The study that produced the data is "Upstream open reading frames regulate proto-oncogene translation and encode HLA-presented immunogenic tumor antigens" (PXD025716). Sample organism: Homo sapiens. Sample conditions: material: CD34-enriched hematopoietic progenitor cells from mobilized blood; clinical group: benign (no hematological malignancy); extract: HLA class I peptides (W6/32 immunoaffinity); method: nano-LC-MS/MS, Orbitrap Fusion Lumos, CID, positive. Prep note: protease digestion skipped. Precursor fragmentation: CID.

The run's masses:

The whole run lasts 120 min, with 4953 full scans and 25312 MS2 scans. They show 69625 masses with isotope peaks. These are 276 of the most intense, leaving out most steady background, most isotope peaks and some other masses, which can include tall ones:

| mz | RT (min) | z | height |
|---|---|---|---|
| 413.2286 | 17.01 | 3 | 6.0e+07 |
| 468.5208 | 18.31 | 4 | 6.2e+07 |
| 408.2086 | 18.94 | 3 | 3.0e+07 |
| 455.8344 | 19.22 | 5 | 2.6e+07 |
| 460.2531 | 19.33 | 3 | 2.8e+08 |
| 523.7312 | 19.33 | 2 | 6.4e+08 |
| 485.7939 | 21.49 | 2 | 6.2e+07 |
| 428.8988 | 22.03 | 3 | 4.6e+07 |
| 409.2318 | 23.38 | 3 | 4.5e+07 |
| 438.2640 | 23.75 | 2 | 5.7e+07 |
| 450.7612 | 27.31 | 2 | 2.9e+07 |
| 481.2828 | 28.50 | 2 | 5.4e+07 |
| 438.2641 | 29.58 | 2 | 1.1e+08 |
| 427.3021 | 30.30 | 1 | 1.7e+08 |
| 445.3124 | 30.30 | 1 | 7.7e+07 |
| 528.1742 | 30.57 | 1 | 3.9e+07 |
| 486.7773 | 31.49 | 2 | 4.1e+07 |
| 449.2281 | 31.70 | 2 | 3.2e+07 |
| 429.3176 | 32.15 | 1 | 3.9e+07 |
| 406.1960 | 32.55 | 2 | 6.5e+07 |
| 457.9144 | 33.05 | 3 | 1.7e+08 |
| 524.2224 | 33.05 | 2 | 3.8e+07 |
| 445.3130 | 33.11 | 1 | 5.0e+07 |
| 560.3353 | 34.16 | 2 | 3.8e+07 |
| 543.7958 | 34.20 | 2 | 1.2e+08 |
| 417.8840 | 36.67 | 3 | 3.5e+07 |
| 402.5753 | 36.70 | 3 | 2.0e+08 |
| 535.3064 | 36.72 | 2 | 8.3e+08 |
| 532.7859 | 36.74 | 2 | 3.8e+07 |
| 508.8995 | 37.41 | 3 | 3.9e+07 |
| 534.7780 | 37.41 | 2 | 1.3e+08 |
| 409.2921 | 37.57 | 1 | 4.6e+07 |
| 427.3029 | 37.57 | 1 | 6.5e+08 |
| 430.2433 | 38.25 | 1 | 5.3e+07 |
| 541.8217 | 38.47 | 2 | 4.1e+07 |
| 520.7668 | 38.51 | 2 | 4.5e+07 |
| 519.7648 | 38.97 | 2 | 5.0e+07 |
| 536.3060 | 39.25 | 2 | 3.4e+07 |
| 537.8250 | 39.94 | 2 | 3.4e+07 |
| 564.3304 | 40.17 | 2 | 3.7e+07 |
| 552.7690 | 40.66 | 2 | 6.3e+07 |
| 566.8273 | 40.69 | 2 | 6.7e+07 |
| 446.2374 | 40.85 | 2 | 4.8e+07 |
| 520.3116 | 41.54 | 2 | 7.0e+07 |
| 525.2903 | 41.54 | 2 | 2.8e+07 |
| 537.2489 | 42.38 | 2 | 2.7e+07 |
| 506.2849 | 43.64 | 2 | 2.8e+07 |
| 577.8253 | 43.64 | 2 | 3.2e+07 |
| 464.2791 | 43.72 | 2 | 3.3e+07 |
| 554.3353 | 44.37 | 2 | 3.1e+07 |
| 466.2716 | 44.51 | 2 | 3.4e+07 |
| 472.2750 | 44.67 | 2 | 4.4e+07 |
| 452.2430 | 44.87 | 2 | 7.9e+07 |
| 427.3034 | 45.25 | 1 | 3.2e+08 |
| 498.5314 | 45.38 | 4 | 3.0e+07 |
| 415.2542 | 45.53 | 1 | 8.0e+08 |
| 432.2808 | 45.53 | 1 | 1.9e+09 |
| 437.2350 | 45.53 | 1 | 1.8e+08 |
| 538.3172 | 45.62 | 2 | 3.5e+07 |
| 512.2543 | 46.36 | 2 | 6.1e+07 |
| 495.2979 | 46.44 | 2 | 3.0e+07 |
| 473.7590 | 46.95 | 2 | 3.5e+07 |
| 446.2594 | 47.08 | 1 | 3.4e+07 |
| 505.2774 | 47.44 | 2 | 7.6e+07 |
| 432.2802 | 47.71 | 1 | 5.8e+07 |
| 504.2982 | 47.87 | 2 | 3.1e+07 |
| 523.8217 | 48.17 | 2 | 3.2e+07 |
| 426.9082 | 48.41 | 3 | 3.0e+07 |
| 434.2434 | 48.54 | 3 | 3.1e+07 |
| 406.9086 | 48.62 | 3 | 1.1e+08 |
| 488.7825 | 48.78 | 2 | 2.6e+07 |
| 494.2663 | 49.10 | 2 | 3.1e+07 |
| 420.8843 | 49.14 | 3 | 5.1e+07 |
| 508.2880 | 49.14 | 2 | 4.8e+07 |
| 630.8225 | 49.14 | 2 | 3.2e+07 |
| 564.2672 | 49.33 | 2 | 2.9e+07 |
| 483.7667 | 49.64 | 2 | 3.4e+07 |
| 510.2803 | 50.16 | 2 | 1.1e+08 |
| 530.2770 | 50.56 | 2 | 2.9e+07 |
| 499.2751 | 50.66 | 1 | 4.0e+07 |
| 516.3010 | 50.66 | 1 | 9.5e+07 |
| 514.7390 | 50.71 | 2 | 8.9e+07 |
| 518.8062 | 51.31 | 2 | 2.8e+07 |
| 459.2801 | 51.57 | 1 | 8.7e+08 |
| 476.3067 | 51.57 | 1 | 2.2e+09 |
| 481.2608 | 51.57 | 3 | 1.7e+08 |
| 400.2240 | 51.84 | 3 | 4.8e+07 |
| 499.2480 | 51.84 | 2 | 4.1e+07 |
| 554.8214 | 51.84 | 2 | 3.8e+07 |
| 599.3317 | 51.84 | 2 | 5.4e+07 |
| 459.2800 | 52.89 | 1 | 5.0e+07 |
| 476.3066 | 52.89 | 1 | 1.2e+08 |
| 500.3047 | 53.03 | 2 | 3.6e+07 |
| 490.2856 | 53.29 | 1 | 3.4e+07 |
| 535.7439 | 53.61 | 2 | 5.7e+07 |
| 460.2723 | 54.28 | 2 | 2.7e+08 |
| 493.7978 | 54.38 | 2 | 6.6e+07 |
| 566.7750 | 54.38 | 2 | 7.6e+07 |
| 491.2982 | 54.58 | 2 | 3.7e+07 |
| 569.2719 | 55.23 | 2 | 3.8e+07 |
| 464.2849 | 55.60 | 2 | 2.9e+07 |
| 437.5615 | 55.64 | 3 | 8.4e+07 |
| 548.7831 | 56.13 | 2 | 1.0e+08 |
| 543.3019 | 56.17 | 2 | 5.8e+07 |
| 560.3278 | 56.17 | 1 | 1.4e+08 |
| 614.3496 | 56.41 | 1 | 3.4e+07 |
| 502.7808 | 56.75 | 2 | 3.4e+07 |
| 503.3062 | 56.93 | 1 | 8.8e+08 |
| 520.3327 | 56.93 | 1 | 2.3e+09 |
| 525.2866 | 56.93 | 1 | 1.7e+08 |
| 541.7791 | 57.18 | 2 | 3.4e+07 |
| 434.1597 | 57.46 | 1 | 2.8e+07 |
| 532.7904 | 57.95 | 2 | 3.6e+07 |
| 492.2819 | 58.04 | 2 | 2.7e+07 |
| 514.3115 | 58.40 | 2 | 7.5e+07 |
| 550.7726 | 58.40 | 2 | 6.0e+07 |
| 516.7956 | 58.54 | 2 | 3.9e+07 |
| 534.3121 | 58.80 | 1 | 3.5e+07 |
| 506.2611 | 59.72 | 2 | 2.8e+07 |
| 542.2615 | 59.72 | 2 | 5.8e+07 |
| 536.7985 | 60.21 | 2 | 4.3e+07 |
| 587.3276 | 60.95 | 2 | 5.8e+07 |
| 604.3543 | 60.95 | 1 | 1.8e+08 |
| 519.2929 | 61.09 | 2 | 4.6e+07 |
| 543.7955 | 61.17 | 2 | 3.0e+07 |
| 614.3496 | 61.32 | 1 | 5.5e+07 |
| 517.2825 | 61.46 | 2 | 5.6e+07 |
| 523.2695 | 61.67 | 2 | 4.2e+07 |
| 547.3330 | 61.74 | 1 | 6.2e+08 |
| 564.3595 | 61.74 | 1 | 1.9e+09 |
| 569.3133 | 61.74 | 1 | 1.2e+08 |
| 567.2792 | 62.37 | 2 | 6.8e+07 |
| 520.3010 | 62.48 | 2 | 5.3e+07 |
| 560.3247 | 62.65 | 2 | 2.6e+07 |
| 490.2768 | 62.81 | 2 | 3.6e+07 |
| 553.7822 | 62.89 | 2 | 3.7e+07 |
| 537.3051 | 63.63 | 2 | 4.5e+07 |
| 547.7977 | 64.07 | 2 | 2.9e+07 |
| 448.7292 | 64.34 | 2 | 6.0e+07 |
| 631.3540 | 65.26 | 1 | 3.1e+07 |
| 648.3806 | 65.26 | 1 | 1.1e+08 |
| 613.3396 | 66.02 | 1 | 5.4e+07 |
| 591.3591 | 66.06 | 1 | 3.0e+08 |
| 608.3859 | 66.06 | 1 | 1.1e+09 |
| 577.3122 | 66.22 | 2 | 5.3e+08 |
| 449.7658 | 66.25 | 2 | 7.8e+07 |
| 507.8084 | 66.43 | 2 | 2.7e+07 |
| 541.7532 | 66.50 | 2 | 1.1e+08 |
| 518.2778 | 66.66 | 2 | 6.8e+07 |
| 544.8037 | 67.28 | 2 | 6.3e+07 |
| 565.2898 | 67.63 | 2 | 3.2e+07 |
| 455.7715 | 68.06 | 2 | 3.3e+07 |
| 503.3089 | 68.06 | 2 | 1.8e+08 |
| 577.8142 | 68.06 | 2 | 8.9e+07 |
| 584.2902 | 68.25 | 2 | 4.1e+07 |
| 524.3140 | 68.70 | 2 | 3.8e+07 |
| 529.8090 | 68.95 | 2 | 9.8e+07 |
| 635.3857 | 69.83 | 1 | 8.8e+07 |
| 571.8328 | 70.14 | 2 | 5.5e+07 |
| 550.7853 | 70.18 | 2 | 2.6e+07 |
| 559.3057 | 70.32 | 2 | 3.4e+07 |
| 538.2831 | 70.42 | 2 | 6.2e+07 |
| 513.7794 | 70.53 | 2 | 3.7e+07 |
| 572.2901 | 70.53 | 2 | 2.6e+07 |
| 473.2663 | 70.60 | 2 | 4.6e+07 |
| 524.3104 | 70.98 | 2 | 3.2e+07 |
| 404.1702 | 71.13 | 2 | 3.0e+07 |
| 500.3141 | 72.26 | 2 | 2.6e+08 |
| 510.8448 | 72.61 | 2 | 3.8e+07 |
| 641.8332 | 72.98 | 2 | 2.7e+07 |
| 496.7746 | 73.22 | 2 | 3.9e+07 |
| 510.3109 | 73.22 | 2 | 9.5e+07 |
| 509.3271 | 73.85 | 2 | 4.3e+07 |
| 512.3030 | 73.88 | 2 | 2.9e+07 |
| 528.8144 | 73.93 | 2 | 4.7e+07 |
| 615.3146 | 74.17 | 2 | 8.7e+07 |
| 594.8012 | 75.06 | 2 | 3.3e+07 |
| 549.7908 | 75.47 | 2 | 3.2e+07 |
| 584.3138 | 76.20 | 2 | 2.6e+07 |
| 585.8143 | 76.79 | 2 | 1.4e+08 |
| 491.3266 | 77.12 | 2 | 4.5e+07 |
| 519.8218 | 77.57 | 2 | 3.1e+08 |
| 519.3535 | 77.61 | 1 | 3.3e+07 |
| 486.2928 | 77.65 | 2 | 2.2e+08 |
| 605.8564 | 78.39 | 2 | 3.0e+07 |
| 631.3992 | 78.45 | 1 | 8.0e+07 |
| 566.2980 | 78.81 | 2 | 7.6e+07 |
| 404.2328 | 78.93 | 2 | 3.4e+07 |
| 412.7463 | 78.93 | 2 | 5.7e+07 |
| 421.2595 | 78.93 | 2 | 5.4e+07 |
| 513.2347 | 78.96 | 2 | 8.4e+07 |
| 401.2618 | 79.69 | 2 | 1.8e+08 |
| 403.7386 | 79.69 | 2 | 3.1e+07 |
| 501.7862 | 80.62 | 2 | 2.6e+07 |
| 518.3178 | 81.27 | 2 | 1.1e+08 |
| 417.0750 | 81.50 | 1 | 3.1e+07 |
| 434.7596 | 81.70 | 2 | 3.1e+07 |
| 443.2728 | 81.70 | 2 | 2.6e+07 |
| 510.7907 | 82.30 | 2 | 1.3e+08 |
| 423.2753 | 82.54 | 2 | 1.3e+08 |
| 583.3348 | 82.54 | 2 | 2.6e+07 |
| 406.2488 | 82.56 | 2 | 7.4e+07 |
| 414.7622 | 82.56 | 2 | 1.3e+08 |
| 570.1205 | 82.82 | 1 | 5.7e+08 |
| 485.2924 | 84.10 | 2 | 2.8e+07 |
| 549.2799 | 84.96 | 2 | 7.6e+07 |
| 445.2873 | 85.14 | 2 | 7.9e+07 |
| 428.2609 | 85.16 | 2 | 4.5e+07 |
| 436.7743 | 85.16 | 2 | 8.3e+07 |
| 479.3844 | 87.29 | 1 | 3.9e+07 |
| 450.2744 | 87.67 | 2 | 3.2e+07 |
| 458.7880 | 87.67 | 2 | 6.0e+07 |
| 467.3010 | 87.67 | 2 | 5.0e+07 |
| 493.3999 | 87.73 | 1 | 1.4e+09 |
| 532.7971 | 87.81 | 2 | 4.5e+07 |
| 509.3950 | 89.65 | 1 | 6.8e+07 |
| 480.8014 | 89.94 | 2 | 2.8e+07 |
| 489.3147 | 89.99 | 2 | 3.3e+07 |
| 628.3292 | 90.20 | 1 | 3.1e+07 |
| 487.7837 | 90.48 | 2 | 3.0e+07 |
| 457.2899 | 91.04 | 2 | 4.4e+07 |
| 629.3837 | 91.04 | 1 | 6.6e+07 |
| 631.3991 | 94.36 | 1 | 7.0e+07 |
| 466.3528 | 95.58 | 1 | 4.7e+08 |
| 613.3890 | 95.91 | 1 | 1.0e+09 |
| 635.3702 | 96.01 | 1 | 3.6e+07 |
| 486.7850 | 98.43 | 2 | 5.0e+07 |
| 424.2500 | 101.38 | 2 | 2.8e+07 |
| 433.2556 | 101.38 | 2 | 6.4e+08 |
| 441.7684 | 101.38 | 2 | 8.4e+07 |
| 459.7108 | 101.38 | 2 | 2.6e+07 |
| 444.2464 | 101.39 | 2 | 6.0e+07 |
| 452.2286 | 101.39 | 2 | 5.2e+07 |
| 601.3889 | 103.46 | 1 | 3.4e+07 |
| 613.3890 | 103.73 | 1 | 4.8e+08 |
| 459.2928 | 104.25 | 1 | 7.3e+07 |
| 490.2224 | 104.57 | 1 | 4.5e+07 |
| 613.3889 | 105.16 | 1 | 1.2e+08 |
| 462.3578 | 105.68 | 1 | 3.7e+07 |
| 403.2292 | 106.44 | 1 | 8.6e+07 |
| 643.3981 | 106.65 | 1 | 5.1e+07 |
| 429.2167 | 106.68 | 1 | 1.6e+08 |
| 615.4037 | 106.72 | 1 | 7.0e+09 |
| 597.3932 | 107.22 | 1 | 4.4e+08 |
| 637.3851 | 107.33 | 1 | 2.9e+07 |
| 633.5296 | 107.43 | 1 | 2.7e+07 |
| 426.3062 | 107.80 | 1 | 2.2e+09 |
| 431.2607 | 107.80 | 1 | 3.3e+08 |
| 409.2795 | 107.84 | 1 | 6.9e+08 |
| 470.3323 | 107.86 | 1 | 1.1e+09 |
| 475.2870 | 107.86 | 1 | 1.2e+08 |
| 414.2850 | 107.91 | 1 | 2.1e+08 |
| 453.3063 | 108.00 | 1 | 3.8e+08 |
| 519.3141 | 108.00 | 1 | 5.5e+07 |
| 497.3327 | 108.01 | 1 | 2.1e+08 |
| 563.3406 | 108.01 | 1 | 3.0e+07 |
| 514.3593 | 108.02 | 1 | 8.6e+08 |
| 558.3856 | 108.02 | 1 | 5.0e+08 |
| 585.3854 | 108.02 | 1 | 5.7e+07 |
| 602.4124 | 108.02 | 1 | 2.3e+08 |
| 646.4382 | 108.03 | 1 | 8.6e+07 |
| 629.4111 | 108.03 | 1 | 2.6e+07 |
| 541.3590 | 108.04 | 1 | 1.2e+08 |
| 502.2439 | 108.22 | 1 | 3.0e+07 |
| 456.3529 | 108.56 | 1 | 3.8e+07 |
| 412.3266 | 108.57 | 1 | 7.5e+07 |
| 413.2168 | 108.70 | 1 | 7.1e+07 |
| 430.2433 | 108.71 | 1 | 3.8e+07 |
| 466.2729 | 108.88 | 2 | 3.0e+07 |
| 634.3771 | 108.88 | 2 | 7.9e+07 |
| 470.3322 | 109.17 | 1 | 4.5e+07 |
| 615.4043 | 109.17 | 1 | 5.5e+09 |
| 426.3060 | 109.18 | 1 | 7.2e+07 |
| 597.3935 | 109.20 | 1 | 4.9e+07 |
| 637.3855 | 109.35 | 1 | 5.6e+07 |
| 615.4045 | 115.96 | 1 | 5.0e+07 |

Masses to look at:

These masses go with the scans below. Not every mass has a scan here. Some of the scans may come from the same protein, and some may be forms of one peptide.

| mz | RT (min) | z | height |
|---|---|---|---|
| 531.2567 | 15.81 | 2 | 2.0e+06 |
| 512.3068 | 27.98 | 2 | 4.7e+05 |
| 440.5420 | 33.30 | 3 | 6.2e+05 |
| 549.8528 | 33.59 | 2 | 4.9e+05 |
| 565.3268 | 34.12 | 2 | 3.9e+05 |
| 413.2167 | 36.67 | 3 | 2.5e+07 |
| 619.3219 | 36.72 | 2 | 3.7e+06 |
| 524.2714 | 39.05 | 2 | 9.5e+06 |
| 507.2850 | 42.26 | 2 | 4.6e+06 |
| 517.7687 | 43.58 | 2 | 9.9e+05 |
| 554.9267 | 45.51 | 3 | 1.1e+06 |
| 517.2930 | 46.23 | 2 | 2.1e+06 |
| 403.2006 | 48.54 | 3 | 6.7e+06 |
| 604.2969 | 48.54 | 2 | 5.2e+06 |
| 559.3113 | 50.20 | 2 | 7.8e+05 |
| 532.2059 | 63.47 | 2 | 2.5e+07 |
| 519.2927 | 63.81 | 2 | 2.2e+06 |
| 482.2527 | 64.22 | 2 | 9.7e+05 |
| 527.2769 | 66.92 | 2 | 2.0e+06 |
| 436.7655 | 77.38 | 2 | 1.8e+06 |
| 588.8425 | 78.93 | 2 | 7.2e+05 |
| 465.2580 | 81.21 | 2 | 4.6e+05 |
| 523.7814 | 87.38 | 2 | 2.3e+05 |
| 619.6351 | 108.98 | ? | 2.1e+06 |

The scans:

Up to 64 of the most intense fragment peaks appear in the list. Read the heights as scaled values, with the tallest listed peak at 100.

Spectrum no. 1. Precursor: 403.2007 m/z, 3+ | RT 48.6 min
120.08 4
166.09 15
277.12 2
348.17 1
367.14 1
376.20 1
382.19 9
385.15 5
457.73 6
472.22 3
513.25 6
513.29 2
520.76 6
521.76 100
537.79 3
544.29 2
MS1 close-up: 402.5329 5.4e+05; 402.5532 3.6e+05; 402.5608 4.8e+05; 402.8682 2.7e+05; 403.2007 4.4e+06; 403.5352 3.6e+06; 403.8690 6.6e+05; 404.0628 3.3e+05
Peptide: GRFKDFYQF [0.90]
Assigned peaks: {"Imm-F": 120.08, "y(1)": 166.09, "y(2)-NH3": 277.12, "b(6)++": 376.20, "b(7)++": 457.73, "b(8)-NH3++": 513.25, "b(8)++": 521.76}

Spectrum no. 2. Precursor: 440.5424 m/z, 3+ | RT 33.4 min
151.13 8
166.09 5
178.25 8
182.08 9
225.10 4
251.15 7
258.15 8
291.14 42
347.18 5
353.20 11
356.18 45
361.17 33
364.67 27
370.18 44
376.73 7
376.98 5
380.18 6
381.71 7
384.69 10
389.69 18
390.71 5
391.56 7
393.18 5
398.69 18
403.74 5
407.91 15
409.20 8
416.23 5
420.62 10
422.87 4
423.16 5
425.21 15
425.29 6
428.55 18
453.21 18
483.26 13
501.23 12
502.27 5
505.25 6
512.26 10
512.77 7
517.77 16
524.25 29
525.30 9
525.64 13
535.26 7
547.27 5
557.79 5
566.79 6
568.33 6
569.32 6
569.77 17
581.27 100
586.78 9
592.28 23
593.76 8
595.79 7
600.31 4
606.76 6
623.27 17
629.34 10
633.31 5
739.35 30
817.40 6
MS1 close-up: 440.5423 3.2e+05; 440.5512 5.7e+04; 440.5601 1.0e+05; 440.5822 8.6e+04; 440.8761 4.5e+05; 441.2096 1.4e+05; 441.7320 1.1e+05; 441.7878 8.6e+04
Peptide: SRFSGGFGARDY [0.99]
Assigned peaks: {"y(1)": 182.08, "y(5)++": 291.14, "b(7)-H2O++": 361.17, "y(6)++": 364.67, "b(7)++": 370.18, "b(8)-H2O++": 389.69, "y(7)++": 393.18, "b(8)++": 398.69, "b(9)-H2O++": 425.21, "y(3)": 453.21, "b(10)++": 512.26, "y(4)": 524.25, "b(5)": 535.26, "b(11)++": 569.77, "y(5)": 581.27, "b(6)": 592.28, "b(7)": 739.35}

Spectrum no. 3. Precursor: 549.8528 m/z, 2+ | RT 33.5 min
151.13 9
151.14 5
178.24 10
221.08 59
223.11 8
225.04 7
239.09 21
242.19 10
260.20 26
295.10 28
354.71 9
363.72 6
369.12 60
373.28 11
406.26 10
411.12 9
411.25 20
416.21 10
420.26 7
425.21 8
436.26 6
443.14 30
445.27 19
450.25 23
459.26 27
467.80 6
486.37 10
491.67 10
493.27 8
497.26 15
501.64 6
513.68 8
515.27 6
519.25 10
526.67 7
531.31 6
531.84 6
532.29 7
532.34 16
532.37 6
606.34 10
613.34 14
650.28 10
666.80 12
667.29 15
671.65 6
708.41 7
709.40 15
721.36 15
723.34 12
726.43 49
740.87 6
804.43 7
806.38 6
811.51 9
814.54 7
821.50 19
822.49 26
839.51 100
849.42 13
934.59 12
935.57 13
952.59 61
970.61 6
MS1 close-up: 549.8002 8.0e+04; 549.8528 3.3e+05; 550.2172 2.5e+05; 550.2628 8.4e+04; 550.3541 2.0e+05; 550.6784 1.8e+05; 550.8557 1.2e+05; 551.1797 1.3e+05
Peptide: QRQSILILK [0.99]
Assigned peaks: {"y(2)-H2O": 242.19, "y(2)": 260.20, "b(6)-H2O++": 354.71, "b(6)++": 363.72, "y(3)": 373.28, "b(7)-H2O++": 411.25, "b(7)++": 420.26, "b(8)-H2O++": 467.80, "y(4)": 486.37, "b(5)": 613.34, "b(6)-H2O": 708.41, "b(6)-NH3": 709.40, "b(6)": 726.43, "a(7)": 811.51, "y(7)": 814.54, "b(7)-H2O": 821.50, "b(7)-NH3": 822.49, "b(7)": 839.51, "b(8)-H2O": 934.59, "b(8)-NH3": 935.57, "b(8)": 952.59}

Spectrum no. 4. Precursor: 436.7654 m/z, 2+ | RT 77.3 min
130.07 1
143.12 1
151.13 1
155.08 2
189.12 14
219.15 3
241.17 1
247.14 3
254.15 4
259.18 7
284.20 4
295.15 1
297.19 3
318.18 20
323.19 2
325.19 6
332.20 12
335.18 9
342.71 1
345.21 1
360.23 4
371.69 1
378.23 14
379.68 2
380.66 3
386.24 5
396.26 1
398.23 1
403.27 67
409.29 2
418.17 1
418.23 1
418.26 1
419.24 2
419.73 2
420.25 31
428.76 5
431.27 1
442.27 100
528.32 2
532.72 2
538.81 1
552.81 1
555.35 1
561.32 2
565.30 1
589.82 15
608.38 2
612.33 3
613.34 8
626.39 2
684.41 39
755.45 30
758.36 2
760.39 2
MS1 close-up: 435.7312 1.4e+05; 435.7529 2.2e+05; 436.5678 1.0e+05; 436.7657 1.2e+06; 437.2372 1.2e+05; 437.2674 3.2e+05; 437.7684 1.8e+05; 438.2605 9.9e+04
Peptide: FVALPGVAV [0.99]
Assigned peaks: {"int(PG)": 155.08, "y(2)": 189.12, "a(2)": 219.15, "b(2)": 247.14, "int(PGV)": 254.15, "int(VAL)": 284.20, "b(3)": 318.18, "int(PGVA)": 325.19, "y(4)": 345.21, "a(4)": 403.27, "b(4)": 431.27, "y(5)": 442.27, "b(5)": 528.32, "y(6)": 555.35, "y(7)": 626.39, "b(7)": 684.41, "b(8)": 755.45}

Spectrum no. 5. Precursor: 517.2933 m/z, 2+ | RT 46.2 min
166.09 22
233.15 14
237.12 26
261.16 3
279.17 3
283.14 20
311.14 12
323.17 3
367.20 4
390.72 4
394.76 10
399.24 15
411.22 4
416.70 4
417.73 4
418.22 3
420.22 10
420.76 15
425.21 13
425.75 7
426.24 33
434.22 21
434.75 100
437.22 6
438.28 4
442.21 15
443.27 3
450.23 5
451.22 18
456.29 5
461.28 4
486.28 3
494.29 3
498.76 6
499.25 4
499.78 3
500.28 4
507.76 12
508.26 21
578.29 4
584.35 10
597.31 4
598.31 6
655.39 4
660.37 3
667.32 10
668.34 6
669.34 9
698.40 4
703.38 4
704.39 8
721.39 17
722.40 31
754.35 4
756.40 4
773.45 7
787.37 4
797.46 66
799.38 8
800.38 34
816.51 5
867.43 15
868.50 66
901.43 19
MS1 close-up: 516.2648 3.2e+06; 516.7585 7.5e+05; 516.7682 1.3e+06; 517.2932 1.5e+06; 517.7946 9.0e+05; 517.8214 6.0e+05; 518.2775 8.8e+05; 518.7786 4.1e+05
Peptide: SRVLQNVAF [0.99]
Assigned peaks: {"y(1)": 166.09, "y(2)": 237.12, "b(7)-NH3++": 390.72, "b(7)++": 399.24, "b(8)-H2O++": 425.75, "b(8)-NH3++": 426.24, "b(8)++": 434.75, "y(4)": 450.23, "b(4)": 456.29, "y(5)": 578.29, "b(5)": 584.35, "b(6)": 698.40, "b(7)": 797.46, "b(8)": 868.50}
Probably mixed in: YFKSAAMTL (2+, m/z 516.26): y(2) 233.15, b(2) 311.14, b(5) 597.31, b(6) 668.34, y(7) 721.39, b(7) 799.38

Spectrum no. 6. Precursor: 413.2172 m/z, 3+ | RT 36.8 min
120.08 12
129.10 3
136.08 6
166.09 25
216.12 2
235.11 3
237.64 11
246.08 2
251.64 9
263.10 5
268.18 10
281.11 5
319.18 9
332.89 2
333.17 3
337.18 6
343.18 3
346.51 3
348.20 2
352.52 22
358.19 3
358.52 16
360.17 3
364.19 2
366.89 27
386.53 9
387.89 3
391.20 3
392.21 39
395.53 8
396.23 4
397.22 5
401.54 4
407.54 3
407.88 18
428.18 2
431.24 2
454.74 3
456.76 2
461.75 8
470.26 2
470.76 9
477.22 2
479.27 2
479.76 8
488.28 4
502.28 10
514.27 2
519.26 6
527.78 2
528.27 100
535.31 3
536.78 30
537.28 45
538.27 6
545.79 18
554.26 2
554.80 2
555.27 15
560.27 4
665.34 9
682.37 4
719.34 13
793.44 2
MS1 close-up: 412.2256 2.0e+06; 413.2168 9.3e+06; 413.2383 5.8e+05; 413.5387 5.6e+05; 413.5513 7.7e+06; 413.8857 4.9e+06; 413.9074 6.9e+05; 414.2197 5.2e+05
Peptide: KRYAYKFDF [0.99]
Assigned peaks: {"Imm-F": 120.08, "Imm-Y": 136.08, "y(1)": 166.09, "b(3)-NH3++": 216.12, "int(YA)": 235.11, "b(4)-NH3++": 251.64, "y(2)-H2O": 263.10, "b(2)-NH3": 268.18, "y(2)": 281.11, "b(5)-NH3++": 333.17, "y(5)++": 360.17, "int(KFD)": 391.20, "b(6)-NH3++": 397.22, "precursor-NH3+++": 407.54, "y(3)": 428.18, "b(3)-NH3": 431.24, "b(7)-H2O++": 470.26, "b(7)-NH3++": 470.76, "y(7)++": 477.22, "b(7)++": 479.27, "b(4)-NH3": 502.28, "b(8)-H2O++": 527.78, "b(8)-NH3++": 528.27, "b(8)++": 536.78, "y(4)-H2O": 538.27, "int(YKFD)": 554.26, "y(8)++": 555.27, "b(5)-NH3": 665.34, "b(5)": 682.37, "y(5)": 719.34, "b(6)-NH3": 793.44}

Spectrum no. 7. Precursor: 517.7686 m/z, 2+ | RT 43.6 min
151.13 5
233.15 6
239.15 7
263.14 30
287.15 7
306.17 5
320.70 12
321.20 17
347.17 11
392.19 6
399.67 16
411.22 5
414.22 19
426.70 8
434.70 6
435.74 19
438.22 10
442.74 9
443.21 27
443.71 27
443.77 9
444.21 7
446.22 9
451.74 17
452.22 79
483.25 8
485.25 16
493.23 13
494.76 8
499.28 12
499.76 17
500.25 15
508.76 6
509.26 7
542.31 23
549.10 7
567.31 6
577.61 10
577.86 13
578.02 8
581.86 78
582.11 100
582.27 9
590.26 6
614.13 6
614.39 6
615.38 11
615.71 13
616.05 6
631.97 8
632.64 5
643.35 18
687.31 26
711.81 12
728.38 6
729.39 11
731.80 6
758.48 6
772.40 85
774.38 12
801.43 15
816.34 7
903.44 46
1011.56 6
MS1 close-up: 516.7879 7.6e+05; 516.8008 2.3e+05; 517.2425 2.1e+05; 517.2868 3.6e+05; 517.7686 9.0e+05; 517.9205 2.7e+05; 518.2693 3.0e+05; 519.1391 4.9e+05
Peptide: ARSNLTEML [0.99]
Assigned peaks: {"y(2)": 263.14, "y(3)": 392.19, "b(8)-H2O++": 443.21, "b(8)-NH3++": 443.71, "b(8)++": 452.22, "y(4)": 493.23, "precursor-H2O++": 508.76, "precursor-NH3++": 509.26, "b(5)": 542.31, "b(6)": 643.35, "b(7)": 772.40, "b(8)": 903.44}

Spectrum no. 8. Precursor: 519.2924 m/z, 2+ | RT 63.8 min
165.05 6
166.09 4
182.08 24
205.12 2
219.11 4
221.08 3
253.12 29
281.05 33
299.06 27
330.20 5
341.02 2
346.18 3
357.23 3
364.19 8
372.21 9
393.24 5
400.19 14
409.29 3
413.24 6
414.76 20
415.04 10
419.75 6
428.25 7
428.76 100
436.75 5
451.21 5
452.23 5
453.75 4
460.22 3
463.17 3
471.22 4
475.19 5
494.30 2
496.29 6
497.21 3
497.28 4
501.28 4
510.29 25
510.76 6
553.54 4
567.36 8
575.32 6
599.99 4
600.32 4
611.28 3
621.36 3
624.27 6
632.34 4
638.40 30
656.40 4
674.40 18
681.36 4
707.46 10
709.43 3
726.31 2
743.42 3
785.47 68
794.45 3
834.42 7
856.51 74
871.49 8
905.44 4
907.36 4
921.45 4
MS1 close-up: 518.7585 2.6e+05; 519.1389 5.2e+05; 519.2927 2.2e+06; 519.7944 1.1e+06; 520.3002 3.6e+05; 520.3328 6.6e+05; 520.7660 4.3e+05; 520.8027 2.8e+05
Peptide: SRLPLAFAY [0.99]
Assigned peaks: {"y(1)": 182.08, "int(AF)": 219.11, "y(2)": 253.12, "b(3)": 357.23, "b(7)++": 393.24, "y(3)": 400.19, "b(8)-H2O++": 419.75, "b(8)++": 428.76, "y(4)": 471.22, "precursor-H2O++": 510.29, "b(5)": 567.36, "b(6)": 638.40, "y(6)": 681.36, "b(7)": 785.47, "y(7)": 794.45, "b(8)": 856.51}

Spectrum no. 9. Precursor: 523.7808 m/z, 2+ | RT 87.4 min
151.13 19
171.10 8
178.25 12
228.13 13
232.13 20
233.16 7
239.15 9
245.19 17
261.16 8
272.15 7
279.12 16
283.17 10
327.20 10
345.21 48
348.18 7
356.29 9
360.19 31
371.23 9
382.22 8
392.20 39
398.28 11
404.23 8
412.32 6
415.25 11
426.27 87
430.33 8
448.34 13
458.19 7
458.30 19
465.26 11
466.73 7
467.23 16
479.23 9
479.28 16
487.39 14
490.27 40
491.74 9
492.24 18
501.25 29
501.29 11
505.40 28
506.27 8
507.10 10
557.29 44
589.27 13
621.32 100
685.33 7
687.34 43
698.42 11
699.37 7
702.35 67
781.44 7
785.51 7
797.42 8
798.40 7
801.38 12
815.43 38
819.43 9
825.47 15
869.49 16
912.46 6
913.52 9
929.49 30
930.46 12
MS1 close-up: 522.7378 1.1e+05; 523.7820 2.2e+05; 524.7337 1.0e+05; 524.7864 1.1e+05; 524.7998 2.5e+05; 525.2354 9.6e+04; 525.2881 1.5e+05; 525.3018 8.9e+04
Peptide: NLTEMLLNV [0.99]
Assigned peaks: {"b(2)": 228.13, "y(2)": 232.13, "y(3)-H2O": 327.20, "y(3)": 345.21, "y(4)": 458.30, "b(5)": 589.27, "b(6)-NH3": 685.33, "b(6)": 702.35, "b(7)-H2O": 797.42, "b(7)-NH3": 798.40, "b(7)": 815.43, "y(7)": 819.43}

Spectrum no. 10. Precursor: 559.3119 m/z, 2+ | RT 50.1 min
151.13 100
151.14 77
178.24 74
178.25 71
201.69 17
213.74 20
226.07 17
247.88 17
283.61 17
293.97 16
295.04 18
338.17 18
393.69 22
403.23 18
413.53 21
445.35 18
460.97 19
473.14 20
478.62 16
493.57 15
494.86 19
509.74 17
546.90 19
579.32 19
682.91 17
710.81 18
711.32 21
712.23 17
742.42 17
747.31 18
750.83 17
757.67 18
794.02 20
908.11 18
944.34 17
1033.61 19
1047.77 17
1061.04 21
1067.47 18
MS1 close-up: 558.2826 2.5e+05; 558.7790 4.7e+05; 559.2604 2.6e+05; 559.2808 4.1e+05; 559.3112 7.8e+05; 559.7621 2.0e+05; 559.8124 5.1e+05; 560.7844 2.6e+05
Peptide: unidentified

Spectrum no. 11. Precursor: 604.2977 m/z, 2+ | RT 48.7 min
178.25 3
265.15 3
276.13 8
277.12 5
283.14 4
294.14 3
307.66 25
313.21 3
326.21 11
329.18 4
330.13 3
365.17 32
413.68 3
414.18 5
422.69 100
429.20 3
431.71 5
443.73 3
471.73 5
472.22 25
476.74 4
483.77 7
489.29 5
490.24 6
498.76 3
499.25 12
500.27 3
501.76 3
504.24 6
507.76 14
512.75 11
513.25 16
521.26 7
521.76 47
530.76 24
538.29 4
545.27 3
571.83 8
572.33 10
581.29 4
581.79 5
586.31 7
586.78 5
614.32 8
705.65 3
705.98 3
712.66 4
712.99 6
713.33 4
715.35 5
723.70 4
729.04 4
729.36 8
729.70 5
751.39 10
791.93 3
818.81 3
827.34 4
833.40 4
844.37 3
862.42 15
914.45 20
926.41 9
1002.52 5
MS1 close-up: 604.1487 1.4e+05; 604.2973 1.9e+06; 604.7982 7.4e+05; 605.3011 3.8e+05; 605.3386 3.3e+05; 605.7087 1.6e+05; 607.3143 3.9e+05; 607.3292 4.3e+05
Peptide: GRFKDFYQF [0.98]
Assigned peaks: {"y(2)-H2O": 276.13, "y(2)-NH3": 277.12, "y(2)": 294.14, "b(4)": 489.29, "b(8)-H2O++": 512.75, "b(8)-NH3++": 513.25, "b(8)++": 521.76, "b(5)-H2O": 586.31, "b(6)": 751.39, "b(7)": 914.45}

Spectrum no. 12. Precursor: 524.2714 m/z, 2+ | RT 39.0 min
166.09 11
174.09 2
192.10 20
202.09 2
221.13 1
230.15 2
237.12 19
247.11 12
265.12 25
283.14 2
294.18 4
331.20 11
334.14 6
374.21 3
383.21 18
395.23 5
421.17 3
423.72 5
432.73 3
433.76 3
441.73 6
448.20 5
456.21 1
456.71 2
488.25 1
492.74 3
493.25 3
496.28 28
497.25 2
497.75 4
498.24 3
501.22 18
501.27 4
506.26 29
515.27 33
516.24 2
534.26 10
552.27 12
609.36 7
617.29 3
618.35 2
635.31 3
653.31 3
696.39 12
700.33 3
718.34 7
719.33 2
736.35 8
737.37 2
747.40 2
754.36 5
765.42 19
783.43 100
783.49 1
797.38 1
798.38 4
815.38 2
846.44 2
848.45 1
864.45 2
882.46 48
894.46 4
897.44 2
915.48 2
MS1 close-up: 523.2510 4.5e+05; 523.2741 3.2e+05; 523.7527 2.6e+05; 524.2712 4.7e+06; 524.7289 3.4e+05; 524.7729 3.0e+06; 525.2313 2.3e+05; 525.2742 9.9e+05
Peptide: YTSSITTKF [0.99]
Assigned peaks: {"y(1)": 166.09, "int(TK)": 230.15, "a(2)": 237.12, "b(2)-H2O": 247.11, "b(2)": 265.12, "y(2)": 294.18, "int(TTK)": 331.20, "b(3)-H2O": 334.14, "y(7)-H2O++": 383.21, "y(3)": 395.23, "b(4)-H2O": 421.17, "b(8)-H2O++": 432.73, "b(8)++": 441.73, "y(4)": 496.28, "precursor-H2O++": 515.27, "b(5)-H2O": 534.26, "b(5)": 552.27, "y(5)": 609.36, "b(6)-H2O": 635.31, "b(6)": 653.31, "y(6)": 696.39, "b(7)-H2O": 736.35, "b(7)": 754.36, "y(7)-H2O": 765.42, "y(7)": 783.43, "b(8)-H2O": 864.45, "b(8)": 882.46}

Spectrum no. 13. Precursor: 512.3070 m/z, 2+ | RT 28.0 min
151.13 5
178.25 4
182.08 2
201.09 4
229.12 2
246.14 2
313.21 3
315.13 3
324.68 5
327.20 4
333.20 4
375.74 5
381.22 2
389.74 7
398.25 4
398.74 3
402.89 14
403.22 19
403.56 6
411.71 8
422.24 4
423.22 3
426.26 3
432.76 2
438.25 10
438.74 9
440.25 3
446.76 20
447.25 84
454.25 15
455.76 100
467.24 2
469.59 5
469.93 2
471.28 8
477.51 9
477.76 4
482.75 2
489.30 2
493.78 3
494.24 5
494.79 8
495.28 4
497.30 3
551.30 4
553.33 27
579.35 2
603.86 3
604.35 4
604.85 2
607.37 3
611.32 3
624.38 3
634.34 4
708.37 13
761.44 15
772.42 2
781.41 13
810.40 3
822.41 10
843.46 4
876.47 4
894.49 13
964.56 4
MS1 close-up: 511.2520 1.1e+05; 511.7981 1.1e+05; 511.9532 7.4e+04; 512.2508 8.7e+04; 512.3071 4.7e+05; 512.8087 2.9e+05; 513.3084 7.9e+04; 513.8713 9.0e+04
Peptide: RRSAPPLNL [0.99]
Assigned peaks: {"y(2)-NH3": 229.12, "y(2)": 246.14, "b(2)": 313.21, "b(6)-NH3++": 324.68, "b(6)++": 333.20, "b(7)-NH3++": 381.22, "b(7)++": 389.74, "int(PPLN)": 422.24, "b(8)-NH3++": 438.25, "b(8)++": 446.76, "b(4)-NH3": 454.25, "b(4)": 471.28, "b(5)-NH3": 551.30, "y(5)": 553.33, "y(6)": 624.38, "b(7)-NH3": 761.44}

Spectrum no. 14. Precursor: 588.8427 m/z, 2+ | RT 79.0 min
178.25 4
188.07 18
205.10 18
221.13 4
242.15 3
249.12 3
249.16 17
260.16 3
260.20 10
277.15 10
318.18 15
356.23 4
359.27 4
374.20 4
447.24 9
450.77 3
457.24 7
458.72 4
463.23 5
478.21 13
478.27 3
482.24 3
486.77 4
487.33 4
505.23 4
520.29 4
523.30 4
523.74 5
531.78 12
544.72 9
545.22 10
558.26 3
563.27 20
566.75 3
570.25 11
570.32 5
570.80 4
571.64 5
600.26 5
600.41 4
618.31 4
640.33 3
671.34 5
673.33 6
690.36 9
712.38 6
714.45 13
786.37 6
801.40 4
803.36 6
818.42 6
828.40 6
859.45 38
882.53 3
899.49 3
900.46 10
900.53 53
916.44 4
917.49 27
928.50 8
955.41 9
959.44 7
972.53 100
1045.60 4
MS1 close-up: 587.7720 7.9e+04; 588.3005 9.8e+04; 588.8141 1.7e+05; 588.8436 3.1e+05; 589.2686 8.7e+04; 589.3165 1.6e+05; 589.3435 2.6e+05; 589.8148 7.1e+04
Peptide: YLWNLQVKL [0.99]
Assigned peaks: {"a(2)": 249.16, "y(2)": 260.20, "b(2)": 277.15, "int(QVK)": 356.23, "y(3)": 359.27, "y(7)++": 450.77, "b(3)": 463.23, "y(4)": 487.33, "b(8)++": 523.30, "y(5)": 600.41, "b(5)-NH3": 673.33, "b(5)": 690.36, "y(6)": 714.45, "b(6)-NH3": 801.40, "b(6)": 818.42, "b(7)-NH3": 900.46, "y(7)": 900.53, "b(7)": 917.49}
Probably mixed in: TFINHVFIW (2+, m/z 588.81): y(1) 205.10, b(2) 249.12, y(2) 318.18, b(6) 712.38, b(7) 859.45, y(7) 928.50, b(8) 972.53

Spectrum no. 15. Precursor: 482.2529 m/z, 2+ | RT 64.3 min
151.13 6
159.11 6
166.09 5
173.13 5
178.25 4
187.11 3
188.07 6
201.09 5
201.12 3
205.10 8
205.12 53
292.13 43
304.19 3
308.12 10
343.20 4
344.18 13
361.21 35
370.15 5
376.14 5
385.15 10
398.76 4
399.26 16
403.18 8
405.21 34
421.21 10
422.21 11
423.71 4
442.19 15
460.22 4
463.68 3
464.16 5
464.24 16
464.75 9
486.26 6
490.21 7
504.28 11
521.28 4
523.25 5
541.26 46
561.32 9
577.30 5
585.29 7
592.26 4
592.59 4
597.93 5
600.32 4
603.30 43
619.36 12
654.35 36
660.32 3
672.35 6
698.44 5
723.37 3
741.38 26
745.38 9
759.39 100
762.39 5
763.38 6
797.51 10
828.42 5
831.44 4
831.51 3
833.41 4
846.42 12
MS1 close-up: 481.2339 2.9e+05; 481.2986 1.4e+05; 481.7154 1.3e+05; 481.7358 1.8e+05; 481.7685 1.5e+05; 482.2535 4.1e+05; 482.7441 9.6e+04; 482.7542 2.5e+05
Peptide: SLSDSLGVSV [0.99]
Assigned peaks: {"a(2)": 173.13, "y(2)-H2O": 187.11, "b(2)": 201.12, "y(2)": 205.12, "y(3)": 304.19, "y(4)-H2O": 343.20, "y(4)": 361.21, "b(4)": 403.18, "b(5)": 490.21, "y(6)": 561.32, "b(6)-H2O": 585.29, "b(6)": 603.30, "b(7)": 660.32, "b(8)-H2O": 741.38, "b(8)": 759.39, "y(8)": 763.38, "b(9)-H2O": 828.42, "b(9)": 846.42}

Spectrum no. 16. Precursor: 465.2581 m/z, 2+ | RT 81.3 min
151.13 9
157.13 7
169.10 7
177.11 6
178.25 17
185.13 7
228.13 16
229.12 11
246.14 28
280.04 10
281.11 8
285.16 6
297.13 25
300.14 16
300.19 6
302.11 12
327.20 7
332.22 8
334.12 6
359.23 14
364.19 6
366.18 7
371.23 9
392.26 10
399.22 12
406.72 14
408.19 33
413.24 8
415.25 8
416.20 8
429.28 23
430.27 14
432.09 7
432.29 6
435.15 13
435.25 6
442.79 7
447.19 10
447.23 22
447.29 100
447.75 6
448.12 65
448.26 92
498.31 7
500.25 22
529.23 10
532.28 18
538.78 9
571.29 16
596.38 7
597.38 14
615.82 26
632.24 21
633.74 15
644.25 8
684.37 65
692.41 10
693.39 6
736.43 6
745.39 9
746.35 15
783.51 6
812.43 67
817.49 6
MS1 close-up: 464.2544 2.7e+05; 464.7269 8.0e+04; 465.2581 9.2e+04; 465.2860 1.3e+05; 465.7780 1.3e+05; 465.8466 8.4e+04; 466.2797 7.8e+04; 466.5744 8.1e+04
Peptide: ALWEALQV [0.98]
Assigned peaks: {"a(2)": 157.13, "b(2)": 185.13, "y(2)-H2O": 228.13, "y(2)-NH3": 229.12, "y(2)": 246.14, "y(3)": 359.23, "y(4)-NH3": 413.24, "y(4)": 430.27, "b(4)": 500.25, "b(5)": 571.29, "b(6)": 684.37, "y(6)": 745.39, "b(7)": 812.43}

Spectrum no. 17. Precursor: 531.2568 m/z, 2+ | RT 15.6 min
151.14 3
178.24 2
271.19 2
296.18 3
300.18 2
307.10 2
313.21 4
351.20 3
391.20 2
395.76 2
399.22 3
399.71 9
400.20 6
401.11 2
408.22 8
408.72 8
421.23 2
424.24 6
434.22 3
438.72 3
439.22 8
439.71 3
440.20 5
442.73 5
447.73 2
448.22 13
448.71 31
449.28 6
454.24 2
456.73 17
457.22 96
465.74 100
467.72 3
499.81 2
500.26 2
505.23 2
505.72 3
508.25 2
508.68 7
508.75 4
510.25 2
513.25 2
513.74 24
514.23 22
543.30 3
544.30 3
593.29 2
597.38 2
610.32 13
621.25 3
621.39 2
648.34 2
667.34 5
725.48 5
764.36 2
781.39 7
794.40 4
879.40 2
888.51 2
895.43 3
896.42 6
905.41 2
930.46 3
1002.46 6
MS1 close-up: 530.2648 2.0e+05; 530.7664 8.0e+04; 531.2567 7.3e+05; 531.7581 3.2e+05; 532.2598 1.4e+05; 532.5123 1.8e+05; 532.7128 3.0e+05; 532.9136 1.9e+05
Peptide: RRGAWGNNM [0.99]
Assigned peaks: {"b(2)-NH3": 296.18, "b(2)": 313.21, "b(7)-NH3++": 391.20, "b(7)++": 399.71, "b(4)-NH3": 424.24, "b(8)-H2O++": 447.73, "b(8)-NH3++": 448.22, "b(8)++": 456.73, "b(5)-NH3": 610.32, "y(5)": 621.25, "b(6)-NH3": 667.34, "b(7)-NH3": 781.39, "b(8)-NH3": 895.43, "y(8)": 905.41}

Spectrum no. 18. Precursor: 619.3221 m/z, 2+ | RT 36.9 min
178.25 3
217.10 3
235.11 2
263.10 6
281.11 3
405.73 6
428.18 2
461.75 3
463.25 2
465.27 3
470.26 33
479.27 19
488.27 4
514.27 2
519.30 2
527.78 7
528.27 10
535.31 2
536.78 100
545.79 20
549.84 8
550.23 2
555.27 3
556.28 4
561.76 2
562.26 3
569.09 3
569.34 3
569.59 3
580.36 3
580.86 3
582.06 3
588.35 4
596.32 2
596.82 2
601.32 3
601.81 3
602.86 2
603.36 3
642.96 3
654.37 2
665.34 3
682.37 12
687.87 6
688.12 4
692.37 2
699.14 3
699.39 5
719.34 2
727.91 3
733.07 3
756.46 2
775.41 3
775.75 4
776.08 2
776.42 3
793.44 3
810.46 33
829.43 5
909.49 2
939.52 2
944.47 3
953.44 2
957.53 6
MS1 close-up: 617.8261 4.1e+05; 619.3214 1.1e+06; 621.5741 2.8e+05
Same neutral mass as scan 6, at another charge and at about the same time. Recurring here: that scan's b(5), b(7)++, b(8)++, y(2), y(3), y(5) and y(8)++.
Peptide: KRYAYKFDF [0.99]
Assigned peaks: {"int(YA)": 235.11, "y(2)-H2O": 263.10, "y(2)": 281.11, "b(6)++": 405.73, "y(3)": 428.18, "b(7)-H2O++": 470.26, "b(7)++": 479.27, "b(4)": 519.30, "b(8)-H2O++": 527.78, "b(8)-NH3++": 528.27, "b(8)++": 536.78, "y(8)++": 555.27, "y(4)": 556.28, "a(5)": 654.37, "b(5)-NH3": 665.34, "b(5)": 682.37, "y(5)": 719.34, "b(6)-NH3": 793.44, "b(6)": 810.46, "b(7)-H2O": 939.52, "y(7)": 953.44, "b(7)": 957.53}

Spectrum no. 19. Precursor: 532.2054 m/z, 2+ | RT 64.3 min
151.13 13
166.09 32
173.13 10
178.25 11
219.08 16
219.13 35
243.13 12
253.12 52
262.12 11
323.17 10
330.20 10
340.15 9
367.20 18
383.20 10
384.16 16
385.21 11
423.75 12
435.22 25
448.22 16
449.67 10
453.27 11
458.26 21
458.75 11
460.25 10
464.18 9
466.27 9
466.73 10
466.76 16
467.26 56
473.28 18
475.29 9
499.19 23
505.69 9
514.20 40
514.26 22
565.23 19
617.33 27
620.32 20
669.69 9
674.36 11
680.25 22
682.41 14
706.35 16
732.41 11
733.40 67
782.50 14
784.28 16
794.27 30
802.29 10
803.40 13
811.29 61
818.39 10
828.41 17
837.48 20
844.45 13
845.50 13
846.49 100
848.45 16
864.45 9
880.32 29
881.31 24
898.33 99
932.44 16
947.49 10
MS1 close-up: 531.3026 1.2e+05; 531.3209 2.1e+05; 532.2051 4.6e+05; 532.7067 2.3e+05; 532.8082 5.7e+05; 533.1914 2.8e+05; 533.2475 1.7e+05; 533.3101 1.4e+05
Peptide: NFDSTDMSF [0.99]
Assigned peaks: {"y(1)": 166.09, "y(2)": 253.12, "b(2)": 262.12, "y(3)": 384.16, "b(4)": 464.18, "y(4)": 499.19, "b(5)": 565.23, "b(6)": 680.25, "y(7)-H2O": 784.28, "b(7)-NH3": 794.27, "y(7)": 802.29, "b(7)": 811.29, "b(8)-H2O": 880.32, "b(8)-NH3": 881.31, "b(8)": 898.33}

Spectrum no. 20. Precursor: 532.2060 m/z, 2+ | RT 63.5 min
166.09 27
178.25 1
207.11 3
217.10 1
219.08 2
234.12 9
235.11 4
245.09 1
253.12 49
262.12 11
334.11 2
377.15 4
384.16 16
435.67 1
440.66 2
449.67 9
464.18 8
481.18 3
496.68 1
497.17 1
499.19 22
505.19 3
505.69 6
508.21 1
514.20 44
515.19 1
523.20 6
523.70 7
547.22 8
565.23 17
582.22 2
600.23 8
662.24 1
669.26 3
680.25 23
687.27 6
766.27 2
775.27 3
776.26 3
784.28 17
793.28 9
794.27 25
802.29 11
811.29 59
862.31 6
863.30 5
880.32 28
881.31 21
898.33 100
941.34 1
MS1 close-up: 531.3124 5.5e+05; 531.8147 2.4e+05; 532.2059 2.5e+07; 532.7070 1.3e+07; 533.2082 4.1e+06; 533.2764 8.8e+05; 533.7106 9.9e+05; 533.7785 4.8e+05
The same precursor as scan 19. Recurring here: that scan's b(6), b(7), b(8), y(1), y(2), y(3), y(4) and y(7).
Peptide: NFDSTDMSF [0.99]
Assigned peaks: {"y(1)": 166.09, "int(MS)": 219.08, "a(2)": 234.12, "y(2)-H2O": 235.11, "b(2)-NH3": 245.09, "y(2)": 253.12, "b(2)": 262.12, "int(DMS)": 334.11, "b(3)": 377.15, "y(3)": 384.16, "b(4)": 464.18, "y(4)-H2O": 481.18, "y(4)": 499.19, "precursor-H2O++": 523.20, "b(5)-H2O": 547.22, "b(5)": 565.23, "y(5)-H2O": 582.22, "y(5)": 600.23, "b(6)-H2O": 662.24, "y(6)-H2O": 669.26, "b(6)": 680.25, "y(6)": 687.27, "y(7)-H2O": 784.28, "b(7)-H2O": 793.28, "b(7)-NH3": 794.27, "y(7)": 802.29, "b(7)": 811.29, "b(8)-H2O": 880.32, "b(8)-NH3": 881.31, "b(8)": 898.33}

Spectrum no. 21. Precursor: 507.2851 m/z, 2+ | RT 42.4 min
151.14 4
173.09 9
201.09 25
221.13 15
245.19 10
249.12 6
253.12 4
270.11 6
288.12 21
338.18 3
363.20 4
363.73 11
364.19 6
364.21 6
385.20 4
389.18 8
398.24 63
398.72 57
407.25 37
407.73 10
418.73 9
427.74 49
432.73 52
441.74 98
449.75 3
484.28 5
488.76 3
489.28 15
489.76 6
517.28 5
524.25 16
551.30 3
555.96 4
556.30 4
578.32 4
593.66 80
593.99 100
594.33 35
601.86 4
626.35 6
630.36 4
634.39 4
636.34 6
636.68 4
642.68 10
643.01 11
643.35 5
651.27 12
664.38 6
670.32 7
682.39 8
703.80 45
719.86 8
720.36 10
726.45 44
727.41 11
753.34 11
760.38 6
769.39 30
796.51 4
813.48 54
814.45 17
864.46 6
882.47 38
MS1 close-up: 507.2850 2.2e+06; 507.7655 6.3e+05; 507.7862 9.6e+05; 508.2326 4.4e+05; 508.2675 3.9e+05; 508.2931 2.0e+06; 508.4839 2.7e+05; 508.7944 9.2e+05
Peptide: AESPERVLL [0.99]
Assigned peaks: {"a(2)": 173.09, "b(2)": 201.09, "y(2)": 245.19, "b(3)-H2O": 270.11, "b(3)": 288.12, "y(6)++": 363.73, "b(7)++": 385.20, "y(7)-H2O++": 398.24, "y(7)++": 407.25, "b(8)-H2O++": 432.73, "b(8)++": 441.74, "b(6)": 670.32, "y(6)": 726.45, "b(7)": 769.39, "y(7)": 813.48, "b(8)-H2O": 864.46, "b(8)": 882.47}

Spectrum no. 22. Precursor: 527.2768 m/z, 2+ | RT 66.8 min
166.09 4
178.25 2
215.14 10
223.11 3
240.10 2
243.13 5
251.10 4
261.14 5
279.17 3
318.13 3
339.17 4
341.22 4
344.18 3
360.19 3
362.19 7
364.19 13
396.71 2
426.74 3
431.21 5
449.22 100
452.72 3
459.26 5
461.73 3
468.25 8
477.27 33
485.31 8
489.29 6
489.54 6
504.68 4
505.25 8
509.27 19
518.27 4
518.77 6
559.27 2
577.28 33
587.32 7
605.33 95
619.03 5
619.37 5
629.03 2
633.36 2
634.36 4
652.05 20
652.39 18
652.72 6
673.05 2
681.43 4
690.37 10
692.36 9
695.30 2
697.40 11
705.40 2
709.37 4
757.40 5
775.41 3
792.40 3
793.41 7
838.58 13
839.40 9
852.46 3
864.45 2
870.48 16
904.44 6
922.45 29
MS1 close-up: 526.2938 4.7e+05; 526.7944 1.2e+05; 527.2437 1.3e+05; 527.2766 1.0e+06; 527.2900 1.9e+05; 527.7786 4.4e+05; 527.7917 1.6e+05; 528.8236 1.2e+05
Peptide: SYLLQSTEL [0.99]
Assigned peaks: {"a(2)": 223.11, "y(2)-H2O": 243.13, "b(2)": 251.10, "y(2)": 261.14, "int(STE)": 318.13, "y(3)-H2O": 344.18, "y(3)": 362.19, "b(3)": 364.19, "y(4)-H2O": 431.21, "y(4)": 449.22, "b(4)-H2O": 459.26, "b(4)": 477.27, "precursor-H2O++": 518.27, "y(5)-H2O": 559.27, "y(5)": 577.28, "b(5)-H2O": 587.32, "b(5)": 605.33, "y(6)": 690.37, "b(6)": 692.36, "b(7)-H2O": 775.41, "b(7)": 793.41, "b(8)-H2O": 904.44, "b(8)": 922.45}

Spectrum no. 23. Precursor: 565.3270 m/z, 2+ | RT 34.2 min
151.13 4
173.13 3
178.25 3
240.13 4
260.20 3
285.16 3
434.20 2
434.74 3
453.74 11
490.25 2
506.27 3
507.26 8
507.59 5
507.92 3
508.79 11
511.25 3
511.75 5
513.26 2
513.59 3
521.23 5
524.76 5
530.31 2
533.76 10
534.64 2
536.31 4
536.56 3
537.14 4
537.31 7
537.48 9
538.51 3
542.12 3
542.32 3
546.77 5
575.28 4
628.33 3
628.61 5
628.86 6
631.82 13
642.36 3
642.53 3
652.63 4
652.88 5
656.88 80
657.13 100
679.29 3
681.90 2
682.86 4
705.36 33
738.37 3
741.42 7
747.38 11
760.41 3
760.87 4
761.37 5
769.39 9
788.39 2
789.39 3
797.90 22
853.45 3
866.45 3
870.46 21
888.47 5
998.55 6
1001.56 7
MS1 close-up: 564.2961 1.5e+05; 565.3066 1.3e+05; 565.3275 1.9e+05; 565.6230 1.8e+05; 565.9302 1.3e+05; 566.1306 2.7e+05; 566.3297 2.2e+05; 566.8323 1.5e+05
Peptide: KLQEEIEKI [0.80] / KLEEQLEKI [0.10]
Assigned peaks, taking the likeliest candidate: {"y(2)": 260.20, "b(5)": 628.33, "b(6)": 741.42, "y(6)": 760.41, "b(7)": 870.46, "y(7)": 888.47, "b(8)": 998.55, "y(8)": 1001.56}

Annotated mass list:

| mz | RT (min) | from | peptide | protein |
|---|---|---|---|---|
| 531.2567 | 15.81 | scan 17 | RRGAWGNNM | FLI1 |
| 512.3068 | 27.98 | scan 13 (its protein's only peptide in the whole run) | RRSAPPLNL | TADA2A (rests on one peptide) |
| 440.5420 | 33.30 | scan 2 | SRFSGGFGARDY | DDX3X |
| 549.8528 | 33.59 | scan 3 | QRQSILILK | CSTF2 (or a close relative) |
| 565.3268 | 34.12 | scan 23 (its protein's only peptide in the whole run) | KLQEEIEKI (uncertain) | GCC2, if the peptide is right (rests on one peptide) |
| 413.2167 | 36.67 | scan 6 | KRYAYKFDF | FLI1 (or a close relative) |
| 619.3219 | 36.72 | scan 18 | KRYAYKFDF | FLI1 (or a close relative) |
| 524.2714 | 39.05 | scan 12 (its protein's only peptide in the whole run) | YTSSITTKF | PNPLA8 (rests on one peptide) |
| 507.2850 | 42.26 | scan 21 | AESPERVLL | THEMIS2 |
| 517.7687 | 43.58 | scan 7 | ARSNLTEML | RIN3 |
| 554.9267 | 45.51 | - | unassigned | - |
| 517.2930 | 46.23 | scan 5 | SRVLQNVAF | BCL2A1 |
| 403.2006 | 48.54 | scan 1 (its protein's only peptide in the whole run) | GRFKDFYQF | DCUN1D1 (rests on one peptide) |
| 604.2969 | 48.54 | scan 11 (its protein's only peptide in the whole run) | GRFKDFYQF | DCUN1D1 (rests on one peptide) |
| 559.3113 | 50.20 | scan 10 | unassigned | - |
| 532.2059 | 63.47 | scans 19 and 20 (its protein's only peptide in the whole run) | NFDSTDMSF | HIDE1 (rests on one peptide) |
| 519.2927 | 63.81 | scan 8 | SRLPLAFAY | CIT |
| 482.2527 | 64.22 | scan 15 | SLSDSLGVSV | RIN3 |
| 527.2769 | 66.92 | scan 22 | SYLLQSTEL | RIN3 |
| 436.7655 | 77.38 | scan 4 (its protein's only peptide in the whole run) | FVALPGVAV | COX6A1 (rests on one peptide) |
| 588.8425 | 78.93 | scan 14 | YLWNLQVKL | RMC1 |
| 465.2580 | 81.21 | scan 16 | ALWEALQV | RBL1 |
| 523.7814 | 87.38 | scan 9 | NLTEMLLNV | RIN3 |
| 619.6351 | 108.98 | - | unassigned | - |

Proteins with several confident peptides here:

- Scans 6, 17 and 18: 2 peptides of Friend leukemia integration 1 transcription factor (FLI1, Q01543). These scans cover residues 226-234 and 354-362 of its 452 residues. 1 of the peptides could also come from a close relative.
- Scans 7, 9, 15 and 22: 4 peptides of Ras and Rab interactor 3 (RIN3, Q8TB24). These scans cover residues 533-542, 653-661 and 796-807 of its 985 residues.